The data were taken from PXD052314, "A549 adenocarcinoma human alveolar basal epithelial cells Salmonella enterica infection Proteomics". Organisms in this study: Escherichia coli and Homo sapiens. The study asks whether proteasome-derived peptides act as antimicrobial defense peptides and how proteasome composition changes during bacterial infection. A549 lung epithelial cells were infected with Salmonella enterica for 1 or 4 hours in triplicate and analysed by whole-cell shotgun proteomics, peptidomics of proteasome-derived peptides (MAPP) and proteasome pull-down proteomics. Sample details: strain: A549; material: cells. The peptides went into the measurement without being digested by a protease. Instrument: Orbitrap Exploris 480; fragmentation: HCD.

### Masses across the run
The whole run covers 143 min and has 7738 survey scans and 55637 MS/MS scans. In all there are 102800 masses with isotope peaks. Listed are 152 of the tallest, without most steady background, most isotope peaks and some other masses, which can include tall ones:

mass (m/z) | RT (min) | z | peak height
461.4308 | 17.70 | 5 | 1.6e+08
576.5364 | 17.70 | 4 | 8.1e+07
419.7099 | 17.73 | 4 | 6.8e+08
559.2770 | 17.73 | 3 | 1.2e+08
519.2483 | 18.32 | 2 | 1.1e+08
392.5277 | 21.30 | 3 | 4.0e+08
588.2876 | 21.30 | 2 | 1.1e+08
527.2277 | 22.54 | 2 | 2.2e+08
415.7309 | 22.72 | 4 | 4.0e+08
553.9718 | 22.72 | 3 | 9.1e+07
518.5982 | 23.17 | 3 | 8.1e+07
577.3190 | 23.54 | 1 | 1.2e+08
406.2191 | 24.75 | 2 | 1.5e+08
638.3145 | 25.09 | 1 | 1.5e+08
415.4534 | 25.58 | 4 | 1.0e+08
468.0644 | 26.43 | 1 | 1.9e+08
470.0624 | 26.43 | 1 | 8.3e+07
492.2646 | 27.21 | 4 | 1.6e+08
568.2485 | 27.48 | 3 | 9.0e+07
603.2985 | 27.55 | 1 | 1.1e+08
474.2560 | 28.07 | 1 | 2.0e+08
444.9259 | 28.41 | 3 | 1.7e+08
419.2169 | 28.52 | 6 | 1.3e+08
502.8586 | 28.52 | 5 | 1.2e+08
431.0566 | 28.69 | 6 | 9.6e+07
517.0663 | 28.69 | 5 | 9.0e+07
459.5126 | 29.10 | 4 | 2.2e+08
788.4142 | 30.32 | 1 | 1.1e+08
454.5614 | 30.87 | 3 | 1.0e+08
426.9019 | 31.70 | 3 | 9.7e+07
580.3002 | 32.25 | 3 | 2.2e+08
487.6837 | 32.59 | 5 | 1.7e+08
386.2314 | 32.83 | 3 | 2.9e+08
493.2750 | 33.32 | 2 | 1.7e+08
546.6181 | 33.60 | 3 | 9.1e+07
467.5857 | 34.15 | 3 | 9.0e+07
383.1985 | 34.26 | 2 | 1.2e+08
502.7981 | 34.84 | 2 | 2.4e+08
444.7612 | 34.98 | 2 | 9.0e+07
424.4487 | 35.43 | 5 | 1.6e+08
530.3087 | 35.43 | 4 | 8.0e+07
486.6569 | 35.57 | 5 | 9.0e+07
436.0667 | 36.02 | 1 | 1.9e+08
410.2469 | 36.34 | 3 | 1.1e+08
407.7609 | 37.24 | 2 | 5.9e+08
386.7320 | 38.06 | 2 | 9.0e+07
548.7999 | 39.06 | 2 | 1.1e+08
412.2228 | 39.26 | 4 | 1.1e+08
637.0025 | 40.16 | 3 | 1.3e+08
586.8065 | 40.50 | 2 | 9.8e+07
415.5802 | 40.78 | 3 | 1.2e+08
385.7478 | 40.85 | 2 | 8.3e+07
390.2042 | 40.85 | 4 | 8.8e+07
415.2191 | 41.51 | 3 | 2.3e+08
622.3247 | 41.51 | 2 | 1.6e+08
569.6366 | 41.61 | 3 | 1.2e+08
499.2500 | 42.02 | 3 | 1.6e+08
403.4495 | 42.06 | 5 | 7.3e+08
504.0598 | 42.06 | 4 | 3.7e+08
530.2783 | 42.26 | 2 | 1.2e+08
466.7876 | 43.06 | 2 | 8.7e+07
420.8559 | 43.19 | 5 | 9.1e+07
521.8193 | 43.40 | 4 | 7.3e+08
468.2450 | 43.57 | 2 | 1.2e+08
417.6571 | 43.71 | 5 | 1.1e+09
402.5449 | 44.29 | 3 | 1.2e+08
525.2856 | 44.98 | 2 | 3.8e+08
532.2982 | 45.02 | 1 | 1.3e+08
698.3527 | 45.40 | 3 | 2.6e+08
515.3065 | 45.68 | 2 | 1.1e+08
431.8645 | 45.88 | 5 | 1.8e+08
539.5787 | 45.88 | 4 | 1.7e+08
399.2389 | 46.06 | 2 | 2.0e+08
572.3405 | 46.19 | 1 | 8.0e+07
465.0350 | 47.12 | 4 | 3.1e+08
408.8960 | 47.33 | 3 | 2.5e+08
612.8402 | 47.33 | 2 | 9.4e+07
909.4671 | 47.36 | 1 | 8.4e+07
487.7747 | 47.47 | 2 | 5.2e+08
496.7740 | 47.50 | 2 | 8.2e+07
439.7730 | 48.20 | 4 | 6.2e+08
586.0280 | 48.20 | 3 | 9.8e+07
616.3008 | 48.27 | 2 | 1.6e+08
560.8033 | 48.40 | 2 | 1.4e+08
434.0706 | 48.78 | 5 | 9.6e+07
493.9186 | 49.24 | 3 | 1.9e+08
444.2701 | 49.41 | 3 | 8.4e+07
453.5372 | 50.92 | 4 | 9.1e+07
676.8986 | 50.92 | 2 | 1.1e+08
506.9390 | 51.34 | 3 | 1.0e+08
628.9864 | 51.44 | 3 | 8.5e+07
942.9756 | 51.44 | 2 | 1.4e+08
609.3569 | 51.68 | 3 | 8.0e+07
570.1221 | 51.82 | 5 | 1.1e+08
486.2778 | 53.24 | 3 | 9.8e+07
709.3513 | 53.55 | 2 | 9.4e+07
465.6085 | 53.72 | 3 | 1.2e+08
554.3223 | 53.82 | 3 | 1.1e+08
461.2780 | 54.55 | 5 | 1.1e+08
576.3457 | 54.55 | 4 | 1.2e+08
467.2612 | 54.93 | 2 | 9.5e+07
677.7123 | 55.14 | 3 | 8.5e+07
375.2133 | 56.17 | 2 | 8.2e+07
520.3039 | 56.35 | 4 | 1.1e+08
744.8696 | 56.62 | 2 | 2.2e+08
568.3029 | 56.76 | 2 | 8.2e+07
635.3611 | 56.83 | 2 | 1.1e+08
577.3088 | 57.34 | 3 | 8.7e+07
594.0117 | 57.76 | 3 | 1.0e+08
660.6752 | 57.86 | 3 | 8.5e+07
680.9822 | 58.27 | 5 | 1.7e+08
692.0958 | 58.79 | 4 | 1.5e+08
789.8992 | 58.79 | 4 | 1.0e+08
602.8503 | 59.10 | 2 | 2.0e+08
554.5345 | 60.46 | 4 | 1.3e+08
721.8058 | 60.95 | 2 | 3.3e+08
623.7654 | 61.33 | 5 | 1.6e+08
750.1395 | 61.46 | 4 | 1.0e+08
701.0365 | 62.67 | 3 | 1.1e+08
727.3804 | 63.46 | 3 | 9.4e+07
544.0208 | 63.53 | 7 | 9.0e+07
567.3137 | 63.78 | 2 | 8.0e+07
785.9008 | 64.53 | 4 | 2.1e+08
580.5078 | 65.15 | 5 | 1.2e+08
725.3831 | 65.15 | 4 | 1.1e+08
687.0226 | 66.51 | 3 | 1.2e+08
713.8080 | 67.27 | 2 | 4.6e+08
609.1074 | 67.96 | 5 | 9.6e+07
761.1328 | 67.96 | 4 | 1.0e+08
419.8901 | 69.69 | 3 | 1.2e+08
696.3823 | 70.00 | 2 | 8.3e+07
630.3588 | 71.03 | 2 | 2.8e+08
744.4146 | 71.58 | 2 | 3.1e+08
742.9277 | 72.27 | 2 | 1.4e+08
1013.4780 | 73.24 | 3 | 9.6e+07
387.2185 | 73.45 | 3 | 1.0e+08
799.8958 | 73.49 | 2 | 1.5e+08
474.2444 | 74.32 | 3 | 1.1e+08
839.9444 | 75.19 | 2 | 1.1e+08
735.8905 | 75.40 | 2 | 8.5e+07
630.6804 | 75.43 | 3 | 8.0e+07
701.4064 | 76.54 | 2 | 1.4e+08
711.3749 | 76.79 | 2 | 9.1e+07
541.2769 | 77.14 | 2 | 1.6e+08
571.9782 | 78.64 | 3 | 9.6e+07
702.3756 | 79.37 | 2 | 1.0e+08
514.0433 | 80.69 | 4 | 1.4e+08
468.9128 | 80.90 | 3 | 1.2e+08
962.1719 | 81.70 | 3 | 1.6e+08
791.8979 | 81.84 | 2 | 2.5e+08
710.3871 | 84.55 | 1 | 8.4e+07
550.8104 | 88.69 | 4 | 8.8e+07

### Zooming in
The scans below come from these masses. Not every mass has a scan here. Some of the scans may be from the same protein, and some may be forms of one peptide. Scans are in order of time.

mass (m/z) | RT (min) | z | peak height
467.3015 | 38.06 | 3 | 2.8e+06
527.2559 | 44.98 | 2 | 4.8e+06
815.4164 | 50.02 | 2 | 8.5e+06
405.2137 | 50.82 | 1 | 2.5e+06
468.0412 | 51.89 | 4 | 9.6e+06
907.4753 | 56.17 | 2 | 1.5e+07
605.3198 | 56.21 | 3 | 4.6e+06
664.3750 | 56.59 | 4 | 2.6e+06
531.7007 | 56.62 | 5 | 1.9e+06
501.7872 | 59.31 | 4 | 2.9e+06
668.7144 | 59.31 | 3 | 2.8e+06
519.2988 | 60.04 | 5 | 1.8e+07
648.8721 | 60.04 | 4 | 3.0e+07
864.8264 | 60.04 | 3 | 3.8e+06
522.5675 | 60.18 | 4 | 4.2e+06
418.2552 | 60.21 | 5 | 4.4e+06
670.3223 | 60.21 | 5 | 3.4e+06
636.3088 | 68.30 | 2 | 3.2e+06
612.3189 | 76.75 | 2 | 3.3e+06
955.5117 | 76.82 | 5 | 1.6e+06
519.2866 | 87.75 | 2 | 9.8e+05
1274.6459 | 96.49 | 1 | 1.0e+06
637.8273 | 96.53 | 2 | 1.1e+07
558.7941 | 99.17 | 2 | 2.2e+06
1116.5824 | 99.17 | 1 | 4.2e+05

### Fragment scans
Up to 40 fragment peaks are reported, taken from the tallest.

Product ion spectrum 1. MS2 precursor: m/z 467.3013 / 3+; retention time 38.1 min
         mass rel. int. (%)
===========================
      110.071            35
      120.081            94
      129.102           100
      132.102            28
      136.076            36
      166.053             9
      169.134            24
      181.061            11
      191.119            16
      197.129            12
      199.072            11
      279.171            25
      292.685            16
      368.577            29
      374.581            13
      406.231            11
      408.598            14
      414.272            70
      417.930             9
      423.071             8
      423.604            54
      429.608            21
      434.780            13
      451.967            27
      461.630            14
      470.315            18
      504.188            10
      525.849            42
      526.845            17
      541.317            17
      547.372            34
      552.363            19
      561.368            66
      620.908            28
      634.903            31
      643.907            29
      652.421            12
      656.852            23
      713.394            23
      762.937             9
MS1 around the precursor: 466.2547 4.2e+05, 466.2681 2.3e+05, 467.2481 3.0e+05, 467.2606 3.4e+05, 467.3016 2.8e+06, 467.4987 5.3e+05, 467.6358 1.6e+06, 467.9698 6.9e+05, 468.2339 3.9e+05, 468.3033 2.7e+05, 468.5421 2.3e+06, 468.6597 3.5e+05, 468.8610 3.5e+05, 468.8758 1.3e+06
Assignment: RLSARPKLKAFL, probability 90%
Protein: Glutathione S-transferase P (GSTP1, P09211)
Interpreted peaks:
132.102 y1 +L
279.171 y2 +F
292.685 b5^2
525.849 b9^2
561.368 b10^2 +A
634.903 b11^2 +F
552.363 b10-18^2
461.630 prec-17^3
120.081 Imm-F

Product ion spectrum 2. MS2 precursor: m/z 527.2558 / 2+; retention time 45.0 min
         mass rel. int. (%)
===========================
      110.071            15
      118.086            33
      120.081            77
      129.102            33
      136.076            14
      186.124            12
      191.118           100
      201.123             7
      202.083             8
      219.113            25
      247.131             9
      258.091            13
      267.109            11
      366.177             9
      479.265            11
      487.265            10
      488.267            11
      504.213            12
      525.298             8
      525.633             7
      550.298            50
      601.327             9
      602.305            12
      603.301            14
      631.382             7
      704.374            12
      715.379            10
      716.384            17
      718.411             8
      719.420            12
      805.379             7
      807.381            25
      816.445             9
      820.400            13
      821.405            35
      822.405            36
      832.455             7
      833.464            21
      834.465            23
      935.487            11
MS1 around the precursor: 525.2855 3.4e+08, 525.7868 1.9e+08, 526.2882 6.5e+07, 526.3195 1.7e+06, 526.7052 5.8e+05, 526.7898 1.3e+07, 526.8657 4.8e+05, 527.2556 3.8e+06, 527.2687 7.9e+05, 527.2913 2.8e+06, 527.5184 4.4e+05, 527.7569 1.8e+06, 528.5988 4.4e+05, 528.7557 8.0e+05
Assignment: HEVLAPGCLD, probability 99%
Protein: Glutathione S-transferase P (GSTP1, P09211)
Interpreted peaks:
247.131 y2 +LD
504.213 y5 +PGC
267.109 b2 +HE
366.177 b3 +V
479.265 b4 +L
550.298 b5 +A
704.374 b7 +PG
807.381 b8 +C
258.091 internal PGC
110.071 Imm-H

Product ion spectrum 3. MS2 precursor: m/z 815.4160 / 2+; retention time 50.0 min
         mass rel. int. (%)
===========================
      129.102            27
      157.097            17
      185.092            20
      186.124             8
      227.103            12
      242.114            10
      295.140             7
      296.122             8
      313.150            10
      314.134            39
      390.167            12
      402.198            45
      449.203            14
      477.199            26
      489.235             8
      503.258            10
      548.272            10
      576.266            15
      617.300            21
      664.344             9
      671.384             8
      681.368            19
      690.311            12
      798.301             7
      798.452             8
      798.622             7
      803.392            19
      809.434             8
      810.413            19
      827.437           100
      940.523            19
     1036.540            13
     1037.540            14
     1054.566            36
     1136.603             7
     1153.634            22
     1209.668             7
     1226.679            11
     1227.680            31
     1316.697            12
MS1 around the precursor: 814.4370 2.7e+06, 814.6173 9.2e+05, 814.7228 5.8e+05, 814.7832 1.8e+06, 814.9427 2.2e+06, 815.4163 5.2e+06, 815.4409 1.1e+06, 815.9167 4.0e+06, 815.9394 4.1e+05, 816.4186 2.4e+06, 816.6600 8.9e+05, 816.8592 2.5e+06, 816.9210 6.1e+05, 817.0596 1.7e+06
Assignment: SPEYVNLPINGNGKQ, probability 99%
Protein: Glutathione S-transferase P (GSTP1, P09211)
Interpreted peaks:
503.258 y5
617.300 y6 +N
827.437 y8 +PI
940.523 y9 +L
1054.566 y10 +N
1153.634 y11 +V
1316.697 y12 +Y
185.092 b2 +SP
314.134 b3 +E
477.199 b4 +Y
576.266 b5 +V
690.311 b6 +N
803.392 b7 +L
810.413 y8-17
1037.540 y10-17
1136.603 y11-17
296.122 b3-18
157.097 a2
449.203 a4
548.272 a5
186.124 internal GK
227.103 internal PE
390.167 internal PEY
489.235 internal PEYV

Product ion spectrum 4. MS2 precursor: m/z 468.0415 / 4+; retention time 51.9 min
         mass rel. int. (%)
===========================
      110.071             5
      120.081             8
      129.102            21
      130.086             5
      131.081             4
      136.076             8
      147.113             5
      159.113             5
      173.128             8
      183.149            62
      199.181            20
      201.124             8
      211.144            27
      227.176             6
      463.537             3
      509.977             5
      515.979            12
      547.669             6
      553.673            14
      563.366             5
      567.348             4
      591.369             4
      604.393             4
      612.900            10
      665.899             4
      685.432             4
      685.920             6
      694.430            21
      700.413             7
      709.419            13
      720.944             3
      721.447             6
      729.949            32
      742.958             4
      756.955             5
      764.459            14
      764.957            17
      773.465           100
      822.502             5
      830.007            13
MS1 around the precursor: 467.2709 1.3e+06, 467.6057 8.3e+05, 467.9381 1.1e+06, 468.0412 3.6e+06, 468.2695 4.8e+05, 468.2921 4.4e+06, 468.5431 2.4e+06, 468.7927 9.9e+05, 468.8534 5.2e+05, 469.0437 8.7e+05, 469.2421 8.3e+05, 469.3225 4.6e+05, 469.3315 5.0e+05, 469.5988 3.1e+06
Assignment: PLLSAYVGRLSARPKLK, probability 99%
Protein: Glutathione S-transferase P (GSTP1, P09211)
Interpreted peaks:
147.113 y1 +K
563.366 y10^2
612.900 y11^2 +V
694.430 y12^2 +Y
729.949 y13^2 +A
773.465 y14^2 +S
515.979 y14^3
830.007 y15^2 +L
553.673 y15^3
591.369 y16^3 +L
211.144 b2 +PL
129.102 y1-18
130.086 y1-17
685.432 y12-18^2
685.920 y12-17^2
720.944 y13-18^2
764.459 y14-18^2
764.957 y14-17^2
183.149 a2
463.537 prec-18^4
173.128 internal LS-28
199.181 internal LL-28
201.124 internal LS
227.176 internal LL
136.076 Imm-Y
721.447 y13-18^2 M+1

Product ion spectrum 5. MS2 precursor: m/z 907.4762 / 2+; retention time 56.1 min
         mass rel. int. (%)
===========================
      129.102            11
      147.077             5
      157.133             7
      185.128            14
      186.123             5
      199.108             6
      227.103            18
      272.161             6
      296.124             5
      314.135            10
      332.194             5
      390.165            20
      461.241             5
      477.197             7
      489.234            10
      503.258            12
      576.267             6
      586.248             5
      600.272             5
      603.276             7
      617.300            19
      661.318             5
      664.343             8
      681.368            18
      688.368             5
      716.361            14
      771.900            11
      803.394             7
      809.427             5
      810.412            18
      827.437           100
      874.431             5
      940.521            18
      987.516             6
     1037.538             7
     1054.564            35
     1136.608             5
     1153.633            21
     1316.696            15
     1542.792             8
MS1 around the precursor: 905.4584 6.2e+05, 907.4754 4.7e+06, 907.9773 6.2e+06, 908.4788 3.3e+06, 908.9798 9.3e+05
Compared with scan 3, the neutral mass is about 184.12 Da heavier. The peaks in common include scan 3's y5, y6, y8, y9, y10, y11 and y12. Moved by the same mass: scan 3's b4 to 661.318 (b6 here), b6 to 874.431 (b8 here), b7 to 987.516 (b9 here).
Assignment: LASPEYVNLPINGNGKQ, probability 99%
Protein: Glutathione S-transferase P (GSTP1, P09211)
Interpreted peaks:
147.077 y1 +Q
332.194 y3 +GK
503.258 y5 +GN
617.300 y6 +N
827.437 y8 +PI
940.521 y9 +L
1054.564 y10 +N
1153.633 y11 +V
1316.696 y12 +Y
1542.792 y14 +PE
771.900 y14^2
185.128 b2 +LA
272.161 b3 +S
661.318 b6 +PEY
874.431 b8 +VN
987.516 b9 +L
600.272 y6-17
810.412 y8-17
1037.538 y10-17
1136.608 y11-17
157.133 a2
186.123 internal GK
199.108 internal PE-28
227.103 internal PE
296.124 internal SPE-18
314.135 internal SPE
390.165 internal PEY
477.197 internal SPEY
489.234 internal PEYV
603.276 internal PEYVN
716.361 internal PEYVNL

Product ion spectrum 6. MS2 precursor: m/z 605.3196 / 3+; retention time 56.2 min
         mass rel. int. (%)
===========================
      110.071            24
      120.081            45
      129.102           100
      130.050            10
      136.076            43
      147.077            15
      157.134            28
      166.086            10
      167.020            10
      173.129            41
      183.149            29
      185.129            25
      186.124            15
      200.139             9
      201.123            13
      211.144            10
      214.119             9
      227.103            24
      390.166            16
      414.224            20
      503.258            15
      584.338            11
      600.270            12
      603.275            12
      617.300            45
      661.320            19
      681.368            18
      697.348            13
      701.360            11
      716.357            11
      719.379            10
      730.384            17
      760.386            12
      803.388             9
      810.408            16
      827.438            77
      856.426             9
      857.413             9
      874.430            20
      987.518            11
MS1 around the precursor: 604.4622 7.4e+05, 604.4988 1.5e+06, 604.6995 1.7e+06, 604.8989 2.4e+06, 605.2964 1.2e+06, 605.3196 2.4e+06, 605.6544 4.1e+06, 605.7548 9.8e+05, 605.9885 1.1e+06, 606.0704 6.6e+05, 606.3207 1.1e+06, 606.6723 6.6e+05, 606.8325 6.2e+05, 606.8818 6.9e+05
Same neutral mass as scan 5, in a different charge state and at about the same time. The peaks in common include scan 5's b2, b6, b8, b9, y1, y5, y6 and y8.
Assignment: LASPEYVNLPINGNGKQ, probability 99%
Protein: Glutathione S-transferase P (GSTP1, P09211)
Interpreted peaks:
147.077 y1 +Q
503.258 y5
617.300 y6 +N
730.384 y7 +I
827.438 y8 +P
414.224 y8^2
185.129 b2 +LA
661.320 b6
760.386 b7 +V
874.430 b8 +N
987.518 b9 +L
130.050 y1-17
600.270 y6-17
810.408 y8-17
856.426 b8-18
857.413 b8-17
157.134 a2
183.149 internal LP-28
186.124 internal GK
211.144 internal LP
214.119 internal VN
227.103 internal PE
390.166 internal PEY
603.275 internal PEYVN
136.076 Imm-Y

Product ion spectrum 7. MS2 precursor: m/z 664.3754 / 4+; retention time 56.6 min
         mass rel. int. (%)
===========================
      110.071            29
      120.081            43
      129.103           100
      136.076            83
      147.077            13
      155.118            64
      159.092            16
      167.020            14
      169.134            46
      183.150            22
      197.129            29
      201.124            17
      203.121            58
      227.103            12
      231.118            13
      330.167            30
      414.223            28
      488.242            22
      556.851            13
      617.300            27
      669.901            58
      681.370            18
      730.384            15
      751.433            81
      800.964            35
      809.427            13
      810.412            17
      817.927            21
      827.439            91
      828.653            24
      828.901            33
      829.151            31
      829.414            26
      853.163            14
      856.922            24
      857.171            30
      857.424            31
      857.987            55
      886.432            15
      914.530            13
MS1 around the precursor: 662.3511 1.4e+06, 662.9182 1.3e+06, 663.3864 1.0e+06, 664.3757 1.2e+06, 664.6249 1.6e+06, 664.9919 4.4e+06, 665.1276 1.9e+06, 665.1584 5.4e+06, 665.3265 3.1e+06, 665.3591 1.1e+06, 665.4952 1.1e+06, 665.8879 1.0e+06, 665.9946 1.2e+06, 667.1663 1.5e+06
Against scan 5, the neutral mass is about 840.53 Da heavier. Recurring here: that scan's y1, y6 and y8.
Assignment: RPKLKAFLASPEYVNLPINGNGKQ, probability 90%
Protein: Glutathione S-transferase P (GSTP1, P09211)
Interpreted peaks:
147.077 y1 +Q
617.300 y6
730.384 y7 +I
827.439 y8 +P
414.223 y8^2
556.851 b10^2
669.901 b12^2 +PE
751.433 b13^2 +Y
800.964 b14^2 +V
857.987 b15^2 +N
914.530 b16^2 +L
810.412 y8-17
227.103 internal PE
120.081 Imm-F
136.076 Imm-Y

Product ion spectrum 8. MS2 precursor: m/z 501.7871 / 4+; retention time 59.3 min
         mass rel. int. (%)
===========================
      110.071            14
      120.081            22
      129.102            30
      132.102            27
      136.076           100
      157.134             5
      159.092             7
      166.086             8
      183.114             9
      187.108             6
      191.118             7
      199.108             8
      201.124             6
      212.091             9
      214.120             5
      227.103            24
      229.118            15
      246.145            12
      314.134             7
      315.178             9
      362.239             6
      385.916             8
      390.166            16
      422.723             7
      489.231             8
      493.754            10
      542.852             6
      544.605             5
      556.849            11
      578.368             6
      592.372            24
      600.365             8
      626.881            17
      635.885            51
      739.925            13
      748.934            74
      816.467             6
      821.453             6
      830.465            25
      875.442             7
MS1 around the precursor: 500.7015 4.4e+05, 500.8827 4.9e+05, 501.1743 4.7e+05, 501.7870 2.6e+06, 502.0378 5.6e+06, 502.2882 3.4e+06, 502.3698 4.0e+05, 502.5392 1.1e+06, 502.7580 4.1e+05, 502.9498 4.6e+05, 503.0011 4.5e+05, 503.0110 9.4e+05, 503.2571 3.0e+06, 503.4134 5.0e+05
Assignment: SARPKLKAFLASPEYVNL, probability 90%
Protein: Glutathione S-transferase P (GSTP1, P09211)
Interpreted peaks:
132.102 y1 +L
246.145 y2 +N
315.178 b3 +SAR
556.849 b10^2
592.372 b11^2 +A
635.885 b12^2 +S
748.934 b14^2 +PE
830.465 b15^2 +Y
229.118 y2-17
626.881 b12-18^2
739.925 b14-18^2
821.453 b15-18^2
199.108 internal PE-28
214.120 internal VN
227.103 internal PE
314.134 internal SPE
390.166 internal PEY
489.231 internal PEYV
120.081 Imm-F
136.076 Imm-Y

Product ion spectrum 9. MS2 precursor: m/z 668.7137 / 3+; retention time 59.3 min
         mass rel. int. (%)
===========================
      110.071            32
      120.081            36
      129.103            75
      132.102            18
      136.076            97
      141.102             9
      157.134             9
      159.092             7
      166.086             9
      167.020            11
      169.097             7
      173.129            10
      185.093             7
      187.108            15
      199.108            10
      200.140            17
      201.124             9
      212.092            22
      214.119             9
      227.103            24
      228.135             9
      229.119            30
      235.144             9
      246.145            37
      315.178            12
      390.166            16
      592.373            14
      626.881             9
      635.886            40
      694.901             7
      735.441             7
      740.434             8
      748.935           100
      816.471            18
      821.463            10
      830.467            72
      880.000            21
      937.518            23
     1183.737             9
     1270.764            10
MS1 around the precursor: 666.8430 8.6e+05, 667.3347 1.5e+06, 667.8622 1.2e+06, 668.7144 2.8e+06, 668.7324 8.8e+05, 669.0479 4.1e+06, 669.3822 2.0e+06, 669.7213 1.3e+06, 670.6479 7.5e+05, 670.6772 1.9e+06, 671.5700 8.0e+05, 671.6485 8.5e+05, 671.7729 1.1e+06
The same neutral mass as scan 8, at another charge and at about the same time. Recurring here: that scan's b3, b11^2, b12^2, b14^2, b15^2, y1 and y2.
Assignment: SARPKLKAFLASPEYVNL, probability 90%
Protein: Glutathione S-transferase P (GSTP1, P09211)
Interpreted peaks:
132.102 y1 +L
246.145 y2 +N
315.178 b3 +SAR
1183.737 b11
592.373 b11^2
1270.764 b12 +S
635.886 b12^2
748.935 b14^2 +PE
830.467 b15^2 +Y
880.000 b16^2 +V
228.135 y2-18
229.119 y2-17
626.881 b12-18^2
821.463 b15-18^2
185.093 internal SP
199.108 internal PE-28
200.140 internal KA
214.119 internal VN
227.103 internal PE
390.166 internal PEY
120.081 Imm-F
136.076 Imm-Y

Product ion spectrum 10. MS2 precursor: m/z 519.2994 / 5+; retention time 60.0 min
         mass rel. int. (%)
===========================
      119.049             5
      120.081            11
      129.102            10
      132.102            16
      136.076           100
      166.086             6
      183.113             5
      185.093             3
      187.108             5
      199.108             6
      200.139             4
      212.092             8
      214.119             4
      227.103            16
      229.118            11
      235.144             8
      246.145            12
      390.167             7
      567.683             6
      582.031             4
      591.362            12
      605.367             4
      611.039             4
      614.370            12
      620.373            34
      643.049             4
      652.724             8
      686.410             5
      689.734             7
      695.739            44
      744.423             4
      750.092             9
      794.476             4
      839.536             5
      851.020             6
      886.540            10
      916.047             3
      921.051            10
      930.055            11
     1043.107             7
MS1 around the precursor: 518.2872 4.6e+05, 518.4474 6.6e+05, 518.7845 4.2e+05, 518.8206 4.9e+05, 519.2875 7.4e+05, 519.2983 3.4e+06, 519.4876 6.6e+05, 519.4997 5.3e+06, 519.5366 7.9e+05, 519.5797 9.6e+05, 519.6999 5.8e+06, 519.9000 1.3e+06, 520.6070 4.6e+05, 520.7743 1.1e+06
Against scan 8, this peptide measures about 588.34 Da heavier. Recurring here: scan 8's y1 and y2. Shifted by that mass, divided by the ion's charge: that scan's b10^2 to 851.020 (b15^2 here), b11^2 to 886.540 (b16^2 here), b12^2 to 930.055 (b17^2 here), b14^2 to 1043.107 (b19^2 here).
Assignment: YVGRLSARPKLKAFLASPEYVNL, probability 90%
Protein: Glutathione S-transferase P (GSTP1, P09211)
Interpreted peaks:
132.102 y1 +L
246.145 y2 +N
794.476 b14^2
851.020 b15^2 +L
567.683 b15^3
886.540 b16^2 +A
591.362 b16^3
930.055 b17^2 +S
620.373 b17^3
652.724 b18^3 +P
1043.107 b19^2 +E
695.739 b19^3
750.092 b20^3 +Y
229.118 y2-17
921.051 b17-18^2
235.144 a2
185.093 internal SP
199.108 internal PE-28
200.139 internal KA
214.119 internal VN
227.103 internal PE
390.167 internal PEY
120.081 Imm-F
136.076 Imm-Y

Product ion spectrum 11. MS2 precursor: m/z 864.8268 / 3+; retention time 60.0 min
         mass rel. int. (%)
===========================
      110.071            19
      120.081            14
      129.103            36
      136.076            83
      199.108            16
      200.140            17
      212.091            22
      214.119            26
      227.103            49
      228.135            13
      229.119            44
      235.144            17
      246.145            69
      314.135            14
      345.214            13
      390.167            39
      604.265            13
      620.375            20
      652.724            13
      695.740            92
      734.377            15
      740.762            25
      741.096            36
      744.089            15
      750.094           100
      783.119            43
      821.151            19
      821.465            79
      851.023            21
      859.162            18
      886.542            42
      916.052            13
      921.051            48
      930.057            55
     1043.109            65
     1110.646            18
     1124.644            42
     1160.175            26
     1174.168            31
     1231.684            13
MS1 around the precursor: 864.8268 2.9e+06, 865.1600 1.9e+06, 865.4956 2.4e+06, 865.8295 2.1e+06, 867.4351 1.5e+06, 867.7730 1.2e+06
The same neutral mass as scan 10, in a different charge state and at about the same time. The peaks in common include scan 10's b15^2, b16^2, b17^2, b19^2 and y2.
Assignment: YVGRLSARPKLKAFLASPEYVNL, probability 90%
Protein: Glutathione S-transferase P (GSTP1, P09211)
Interpreted peaks:
246.145 y2 +NL
345.214 y3 +V
734.377 y6 +PEY
851.023 b15^2
886.542 b16^2 +A
930.057 b17^2 +S
1043.109 b19^2 +PE
1124.644 b20^2 +Y
1174.168 b21^2 +V
228.135 y2-18
229.119 y2-17
921.051 b17-18^2
235.144 a2
859.162 prec-17^3
199.108 internal PE-28
200.140 internal KA
214.119 internal VN
227.103 internal PE
314.135 internal SPE
390.167 internal PEY
120.081 Imm-F
136.076 Imm-Y

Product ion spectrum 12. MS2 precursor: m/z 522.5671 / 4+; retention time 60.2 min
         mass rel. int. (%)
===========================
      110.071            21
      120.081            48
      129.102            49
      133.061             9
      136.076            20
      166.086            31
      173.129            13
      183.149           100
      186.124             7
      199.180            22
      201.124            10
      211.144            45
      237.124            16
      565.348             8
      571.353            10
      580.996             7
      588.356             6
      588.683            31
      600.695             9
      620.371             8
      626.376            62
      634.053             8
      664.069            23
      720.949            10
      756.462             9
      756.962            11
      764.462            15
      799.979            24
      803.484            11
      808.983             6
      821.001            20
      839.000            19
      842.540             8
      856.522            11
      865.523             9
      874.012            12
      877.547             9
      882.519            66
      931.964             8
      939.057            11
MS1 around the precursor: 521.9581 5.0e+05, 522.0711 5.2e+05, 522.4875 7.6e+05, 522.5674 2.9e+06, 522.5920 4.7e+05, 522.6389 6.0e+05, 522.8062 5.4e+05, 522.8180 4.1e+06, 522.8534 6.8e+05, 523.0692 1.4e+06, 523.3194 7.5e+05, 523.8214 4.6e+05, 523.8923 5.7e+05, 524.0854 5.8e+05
Compared with scan 4, this peptide measures about 218.10 Da heavier. Shared peaks include that scan's b2. Shifted by that mass, divided by the ion's charge: scan 4's y12^2 to 803.484 (y14^2 here), y13^2 to 839.000 (y15^2 here), y14^2 to 882.519 (y16^2 here), y14^3 to 588.683 (y16^3 here), y15^2 to 939.057 (y17^2 here).
Assignment: PLLSAYVGRLSARPKLKAF, probability 90%
Protein: Glutathione S-transferase P (GSTP1, P09211)
Interpreted peaks:
166.086 y1 +F
237.124 y2 +A
803.484 y14^2
839.000 y15^2 +A
882.519 y16^2 +S
588.683 y16^3
939.057 y17^2 +L
626.376 y17^3
664.069 y18^3 +L
211.144 b2 +PL
874.012 y16-17^2
183.149 a2
173.129 internal LS-28
201.124 internal LS
120.081 Imm-F
136.076 Imm-Y

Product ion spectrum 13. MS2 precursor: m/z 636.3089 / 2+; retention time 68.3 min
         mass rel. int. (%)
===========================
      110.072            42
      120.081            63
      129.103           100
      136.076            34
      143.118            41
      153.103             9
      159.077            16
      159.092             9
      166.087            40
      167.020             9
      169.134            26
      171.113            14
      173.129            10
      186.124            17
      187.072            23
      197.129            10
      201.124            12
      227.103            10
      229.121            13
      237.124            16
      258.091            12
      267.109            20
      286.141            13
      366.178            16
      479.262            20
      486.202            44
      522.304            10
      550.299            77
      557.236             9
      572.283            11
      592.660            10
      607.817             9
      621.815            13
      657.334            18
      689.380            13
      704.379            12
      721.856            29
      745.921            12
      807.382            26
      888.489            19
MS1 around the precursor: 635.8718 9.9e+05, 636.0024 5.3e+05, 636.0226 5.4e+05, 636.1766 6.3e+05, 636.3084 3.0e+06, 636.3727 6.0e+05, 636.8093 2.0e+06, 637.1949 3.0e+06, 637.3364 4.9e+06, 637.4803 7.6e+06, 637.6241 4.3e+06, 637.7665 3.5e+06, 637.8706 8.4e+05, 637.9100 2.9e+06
Relative to scan 2, the neutral mass is about 218.11 Da heavier. Shared peaks include scan 2's b2, b3, b4, b5, b7 and b8.
Assignment: HEVLAPGCLDAF, probability 99%
Protein: Glutathione S-transferase P (GSTP1, P09211)
Interpreted peaks:
166.087 y1 +F
237.124 y2 +A
267.109 b2 +HE
366.178 b3 +V
479.262 b4 +L
550.299 b5 +A
704.379 b7 +PG
807.382 b8 +C
522.304 a5
258.091 internal PGC
486.202 internal PGCLD
557.236 internal PGCLDA
110.072 Imm-H
120.081 Imm-F

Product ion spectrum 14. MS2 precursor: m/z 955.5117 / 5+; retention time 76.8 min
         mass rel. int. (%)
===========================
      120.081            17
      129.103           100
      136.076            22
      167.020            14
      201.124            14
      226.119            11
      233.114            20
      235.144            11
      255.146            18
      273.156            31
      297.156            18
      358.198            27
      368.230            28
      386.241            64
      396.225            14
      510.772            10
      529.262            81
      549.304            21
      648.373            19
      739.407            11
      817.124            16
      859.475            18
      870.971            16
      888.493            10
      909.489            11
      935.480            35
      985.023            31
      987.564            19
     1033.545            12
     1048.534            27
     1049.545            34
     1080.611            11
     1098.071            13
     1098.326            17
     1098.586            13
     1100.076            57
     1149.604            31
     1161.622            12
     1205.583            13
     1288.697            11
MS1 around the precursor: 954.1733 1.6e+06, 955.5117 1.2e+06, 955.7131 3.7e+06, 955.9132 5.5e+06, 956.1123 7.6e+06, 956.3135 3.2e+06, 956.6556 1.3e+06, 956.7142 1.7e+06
Assignment: none found

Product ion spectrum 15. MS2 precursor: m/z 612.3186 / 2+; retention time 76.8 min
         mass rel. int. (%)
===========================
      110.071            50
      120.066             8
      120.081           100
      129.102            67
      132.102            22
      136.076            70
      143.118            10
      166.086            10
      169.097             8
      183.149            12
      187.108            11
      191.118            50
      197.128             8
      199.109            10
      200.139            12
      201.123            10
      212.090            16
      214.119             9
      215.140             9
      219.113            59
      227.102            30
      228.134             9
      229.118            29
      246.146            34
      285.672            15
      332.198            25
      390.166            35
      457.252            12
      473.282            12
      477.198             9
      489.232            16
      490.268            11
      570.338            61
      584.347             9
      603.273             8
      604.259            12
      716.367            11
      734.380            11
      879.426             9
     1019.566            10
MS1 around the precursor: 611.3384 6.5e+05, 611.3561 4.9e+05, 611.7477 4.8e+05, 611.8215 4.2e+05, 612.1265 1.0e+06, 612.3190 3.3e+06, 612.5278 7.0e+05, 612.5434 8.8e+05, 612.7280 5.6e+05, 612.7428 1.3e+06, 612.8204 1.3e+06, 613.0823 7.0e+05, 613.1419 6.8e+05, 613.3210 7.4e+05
Against scan 9, the neutral mass is about 780.50 Da lighter. Recurring here: that scan's y1 and y2. Moved by the same mass: scan 9's b12 to 490.268 (b5 here).
Assignment: AFLASPEYVNL, probability 99%
Protein: Glutathione S-transferase P (GSTP1, P09211)
Interpreted peaks:
132.102 y1 +L
246.146 y2 +N
734.380 y6
219.113 b2 +AF
332.198 b3 +L
490.268 b5 +AS
716.367 b7 +PE
879.426 b8 +Y
228.134 y2-18
229.118 y2-17
191.118 a2
199.109 internal PE-28
214.119 internal VN
227.102 internal PE
390.166 internal PEY
477.198 internal SPEY
489.232 internal PEYV
120.081 Imm-F
136.076 Imm-Y

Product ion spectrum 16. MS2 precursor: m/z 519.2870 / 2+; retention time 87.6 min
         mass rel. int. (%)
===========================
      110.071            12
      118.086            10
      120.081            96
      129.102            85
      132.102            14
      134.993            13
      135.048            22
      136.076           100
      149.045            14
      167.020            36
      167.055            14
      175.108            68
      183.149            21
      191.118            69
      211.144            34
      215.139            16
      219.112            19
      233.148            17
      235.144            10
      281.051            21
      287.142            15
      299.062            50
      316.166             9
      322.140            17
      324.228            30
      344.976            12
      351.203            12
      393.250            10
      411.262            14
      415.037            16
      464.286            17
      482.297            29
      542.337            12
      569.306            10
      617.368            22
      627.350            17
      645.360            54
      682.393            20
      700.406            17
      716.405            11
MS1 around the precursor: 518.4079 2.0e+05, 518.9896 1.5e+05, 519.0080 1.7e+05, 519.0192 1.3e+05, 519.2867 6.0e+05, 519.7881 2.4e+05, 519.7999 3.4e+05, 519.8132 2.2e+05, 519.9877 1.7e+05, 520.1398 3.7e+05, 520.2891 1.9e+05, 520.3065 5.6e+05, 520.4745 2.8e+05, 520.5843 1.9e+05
Assignment: AFPLLSAYVG, probability 99%
Protein: Glutathione S-transferase P (GSTP1, P09211)
Interpreted peaks:
175.108 y2 +VG
219.112 b2 +AF
316.166 b3 +P
542.337 b5 +LL
700.406 b7 +SA
682.393 b7-18
191.118 a2
322.140 internal SAY
324.228 internal PLL
411.262 internal PLLS
482.297 internal PLLSA
645.360 internal PLLSAY
120.081 Imm-F
136.076 Imm-Y

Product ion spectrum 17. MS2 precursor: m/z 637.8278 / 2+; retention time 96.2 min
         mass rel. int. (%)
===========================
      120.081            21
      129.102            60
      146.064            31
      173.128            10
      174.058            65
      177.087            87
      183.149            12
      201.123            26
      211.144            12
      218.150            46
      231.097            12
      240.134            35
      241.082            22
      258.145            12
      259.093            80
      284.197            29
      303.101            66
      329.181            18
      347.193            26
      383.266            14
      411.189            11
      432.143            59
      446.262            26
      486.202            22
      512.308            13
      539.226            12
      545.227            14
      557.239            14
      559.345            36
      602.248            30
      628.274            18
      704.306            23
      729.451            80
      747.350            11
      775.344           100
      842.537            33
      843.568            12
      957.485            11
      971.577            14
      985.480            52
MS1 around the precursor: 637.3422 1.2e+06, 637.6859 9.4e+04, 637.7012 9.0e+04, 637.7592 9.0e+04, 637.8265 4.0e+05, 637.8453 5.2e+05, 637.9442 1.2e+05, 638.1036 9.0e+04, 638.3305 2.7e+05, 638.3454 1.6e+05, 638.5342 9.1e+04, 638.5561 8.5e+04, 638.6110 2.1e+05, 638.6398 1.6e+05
Assignment: APGCLDAFPLLSA, probability 90%
Protein: Glutathione S-transferase P (GSTP1, P09211)
Interpreted peaks:
177.087 y2 +SA
557.239 b6
628.274 b7 +A
775.344 b8 +F
985.480 b10 +PL
539.226 b6-18
747.350 a8
957.485 a10
486.202 internal PGCLD
120.081 Imm-F

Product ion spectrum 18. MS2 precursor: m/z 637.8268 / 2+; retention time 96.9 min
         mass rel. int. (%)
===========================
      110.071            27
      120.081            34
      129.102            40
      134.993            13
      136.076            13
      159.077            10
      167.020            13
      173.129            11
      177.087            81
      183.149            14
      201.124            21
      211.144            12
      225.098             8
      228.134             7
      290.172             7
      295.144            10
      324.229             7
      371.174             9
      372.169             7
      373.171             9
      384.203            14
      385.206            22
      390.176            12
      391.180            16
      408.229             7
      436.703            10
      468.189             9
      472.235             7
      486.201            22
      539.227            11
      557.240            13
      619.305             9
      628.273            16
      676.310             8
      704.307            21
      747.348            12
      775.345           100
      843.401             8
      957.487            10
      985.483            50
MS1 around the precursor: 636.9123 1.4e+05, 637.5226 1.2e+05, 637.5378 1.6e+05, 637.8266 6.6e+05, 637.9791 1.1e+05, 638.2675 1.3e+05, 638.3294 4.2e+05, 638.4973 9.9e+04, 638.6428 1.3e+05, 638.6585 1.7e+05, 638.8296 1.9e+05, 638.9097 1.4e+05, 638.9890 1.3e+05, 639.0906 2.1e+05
The same precursor as scan 17. The peaks in common include that scan's b6, b7, b8, b10 and y2.
Assignment: APGCLDAFPLLSA, probability 90%
Protein: Glutathione S-transferase P (GSTP1, P09211)
Interpreted peaks:
177.087 y2 +SA
290.172 y3 +L
557.240 b6
628.273 b7 +A
775.345 b8 +F
985.483 b10 +PL
159.077 y2-18
539.227 b6-18
747.348 a8
957.487 a10
173.129 internal LS-28
183.149 internal PL-28
201.124 internal LS
211.144 internal PL
324.229 internal PLL
371.174 internal PGCL
486.201 internal PGCLD
120.081 Imm-F

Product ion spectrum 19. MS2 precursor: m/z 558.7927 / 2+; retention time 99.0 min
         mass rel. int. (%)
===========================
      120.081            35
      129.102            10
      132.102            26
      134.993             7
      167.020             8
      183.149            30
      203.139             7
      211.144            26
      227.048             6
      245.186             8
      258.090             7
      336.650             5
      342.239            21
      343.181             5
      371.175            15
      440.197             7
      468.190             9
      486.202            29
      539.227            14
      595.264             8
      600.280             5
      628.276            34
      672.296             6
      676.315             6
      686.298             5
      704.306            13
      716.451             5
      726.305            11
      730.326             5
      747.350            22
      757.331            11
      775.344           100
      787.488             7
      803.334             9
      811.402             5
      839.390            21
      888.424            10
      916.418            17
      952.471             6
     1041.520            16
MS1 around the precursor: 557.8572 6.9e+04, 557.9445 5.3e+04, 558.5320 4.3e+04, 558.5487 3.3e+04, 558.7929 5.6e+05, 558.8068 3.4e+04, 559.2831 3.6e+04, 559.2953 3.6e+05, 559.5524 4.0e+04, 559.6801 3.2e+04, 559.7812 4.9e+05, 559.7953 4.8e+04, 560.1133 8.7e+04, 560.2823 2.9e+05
Compared with scan 18, this peptide measures about 158.07 Da lighter. The peaks in common include scan 18's b7 and b8. Moved by the same mass: scan 18's y3 to 132.102 (y1 here).
Assignment: APGCLDAFPLL, probability 90%
Protein: Glutathione S-transferase P (GSTP1, P09211)
Interpreted peaks:
132.102 y1 +L
245.186 y2 +L
342.239 y3 +P
628.276 b7
775.344 b8 +F
539.227 b6-18
757.331 b8-18
600.280 a7
747.350 a8
183.149 internal PL-28
211.144 internal PL
258.090 internal PGC
371.175 internal PGCL
486.202 internal PGCLD
120.081 Imm-F

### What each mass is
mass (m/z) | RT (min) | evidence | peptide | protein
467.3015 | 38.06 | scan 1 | RLSARPKLKAFL | GSTP1
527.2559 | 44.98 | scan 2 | HEVLAPGCLD | GSTP1
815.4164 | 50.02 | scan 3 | SPEYVNLPINGNGKQ | GSTP1
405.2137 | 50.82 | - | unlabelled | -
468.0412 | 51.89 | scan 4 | PLLSAYVGRLSARPKLK | GSTP1
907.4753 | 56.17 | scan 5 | LASPEYVNLPINGNGKQ | GSTP1
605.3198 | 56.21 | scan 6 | LASPEYVNLPINGNGKQ | GSTP1
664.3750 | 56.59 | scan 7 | RPKLKAFLASPEYVNLPINGNGKQ | GSTP1
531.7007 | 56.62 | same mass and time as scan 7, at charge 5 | RPKLKAFLASPEYVNLPINGNGKQ | GSTP1
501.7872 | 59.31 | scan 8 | SARPKLKAFLASPEYVNL | GSTP1
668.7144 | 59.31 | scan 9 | SARPKLKAFLASPEYVNL | GSTP1
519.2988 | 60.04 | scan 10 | YVGRLSARPKLKAFLASPEYVNL | GSTP1
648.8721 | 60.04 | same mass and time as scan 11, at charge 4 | YVGRLSARPKLKAFLASPEYVNL | GSTP1
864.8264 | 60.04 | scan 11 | YVGRLSARPKLKAFLASPEYVNL | GSTP1
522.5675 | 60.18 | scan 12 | PLLSAYVGRLSARPKLKAF | GSTP1
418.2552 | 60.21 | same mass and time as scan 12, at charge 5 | PLLSAYVGRLSARPKLKAF | GSTP1
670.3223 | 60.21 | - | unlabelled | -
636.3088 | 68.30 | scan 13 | HEVLAPGCLDAF | GSTP1
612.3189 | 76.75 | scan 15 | AFLASPEYVNL | GSTP1
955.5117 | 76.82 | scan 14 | unlabelled | -
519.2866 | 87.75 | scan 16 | AFPLLSAYVG | GSTP1
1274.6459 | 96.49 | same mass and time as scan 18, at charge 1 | APGCLDAFPLLSA | GSTP1
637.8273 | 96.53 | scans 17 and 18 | APGCLDAFPLLSA | GSTP1
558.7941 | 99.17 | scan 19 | APGCLDAFPLL | GSTP1
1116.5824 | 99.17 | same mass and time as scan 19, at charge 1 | APGCLDAFPLL | GSTP1

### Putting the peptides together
- Scans 1, 2, 3, 4, 5, 6, 7, 8, 9, 10, 11, 12, 13, 15, 16, 17, 18 and 19: 14 peptides of Glutathione S-transferase P (GSTP1, P09211). These scans cover residues 163-210 of its 210 residues.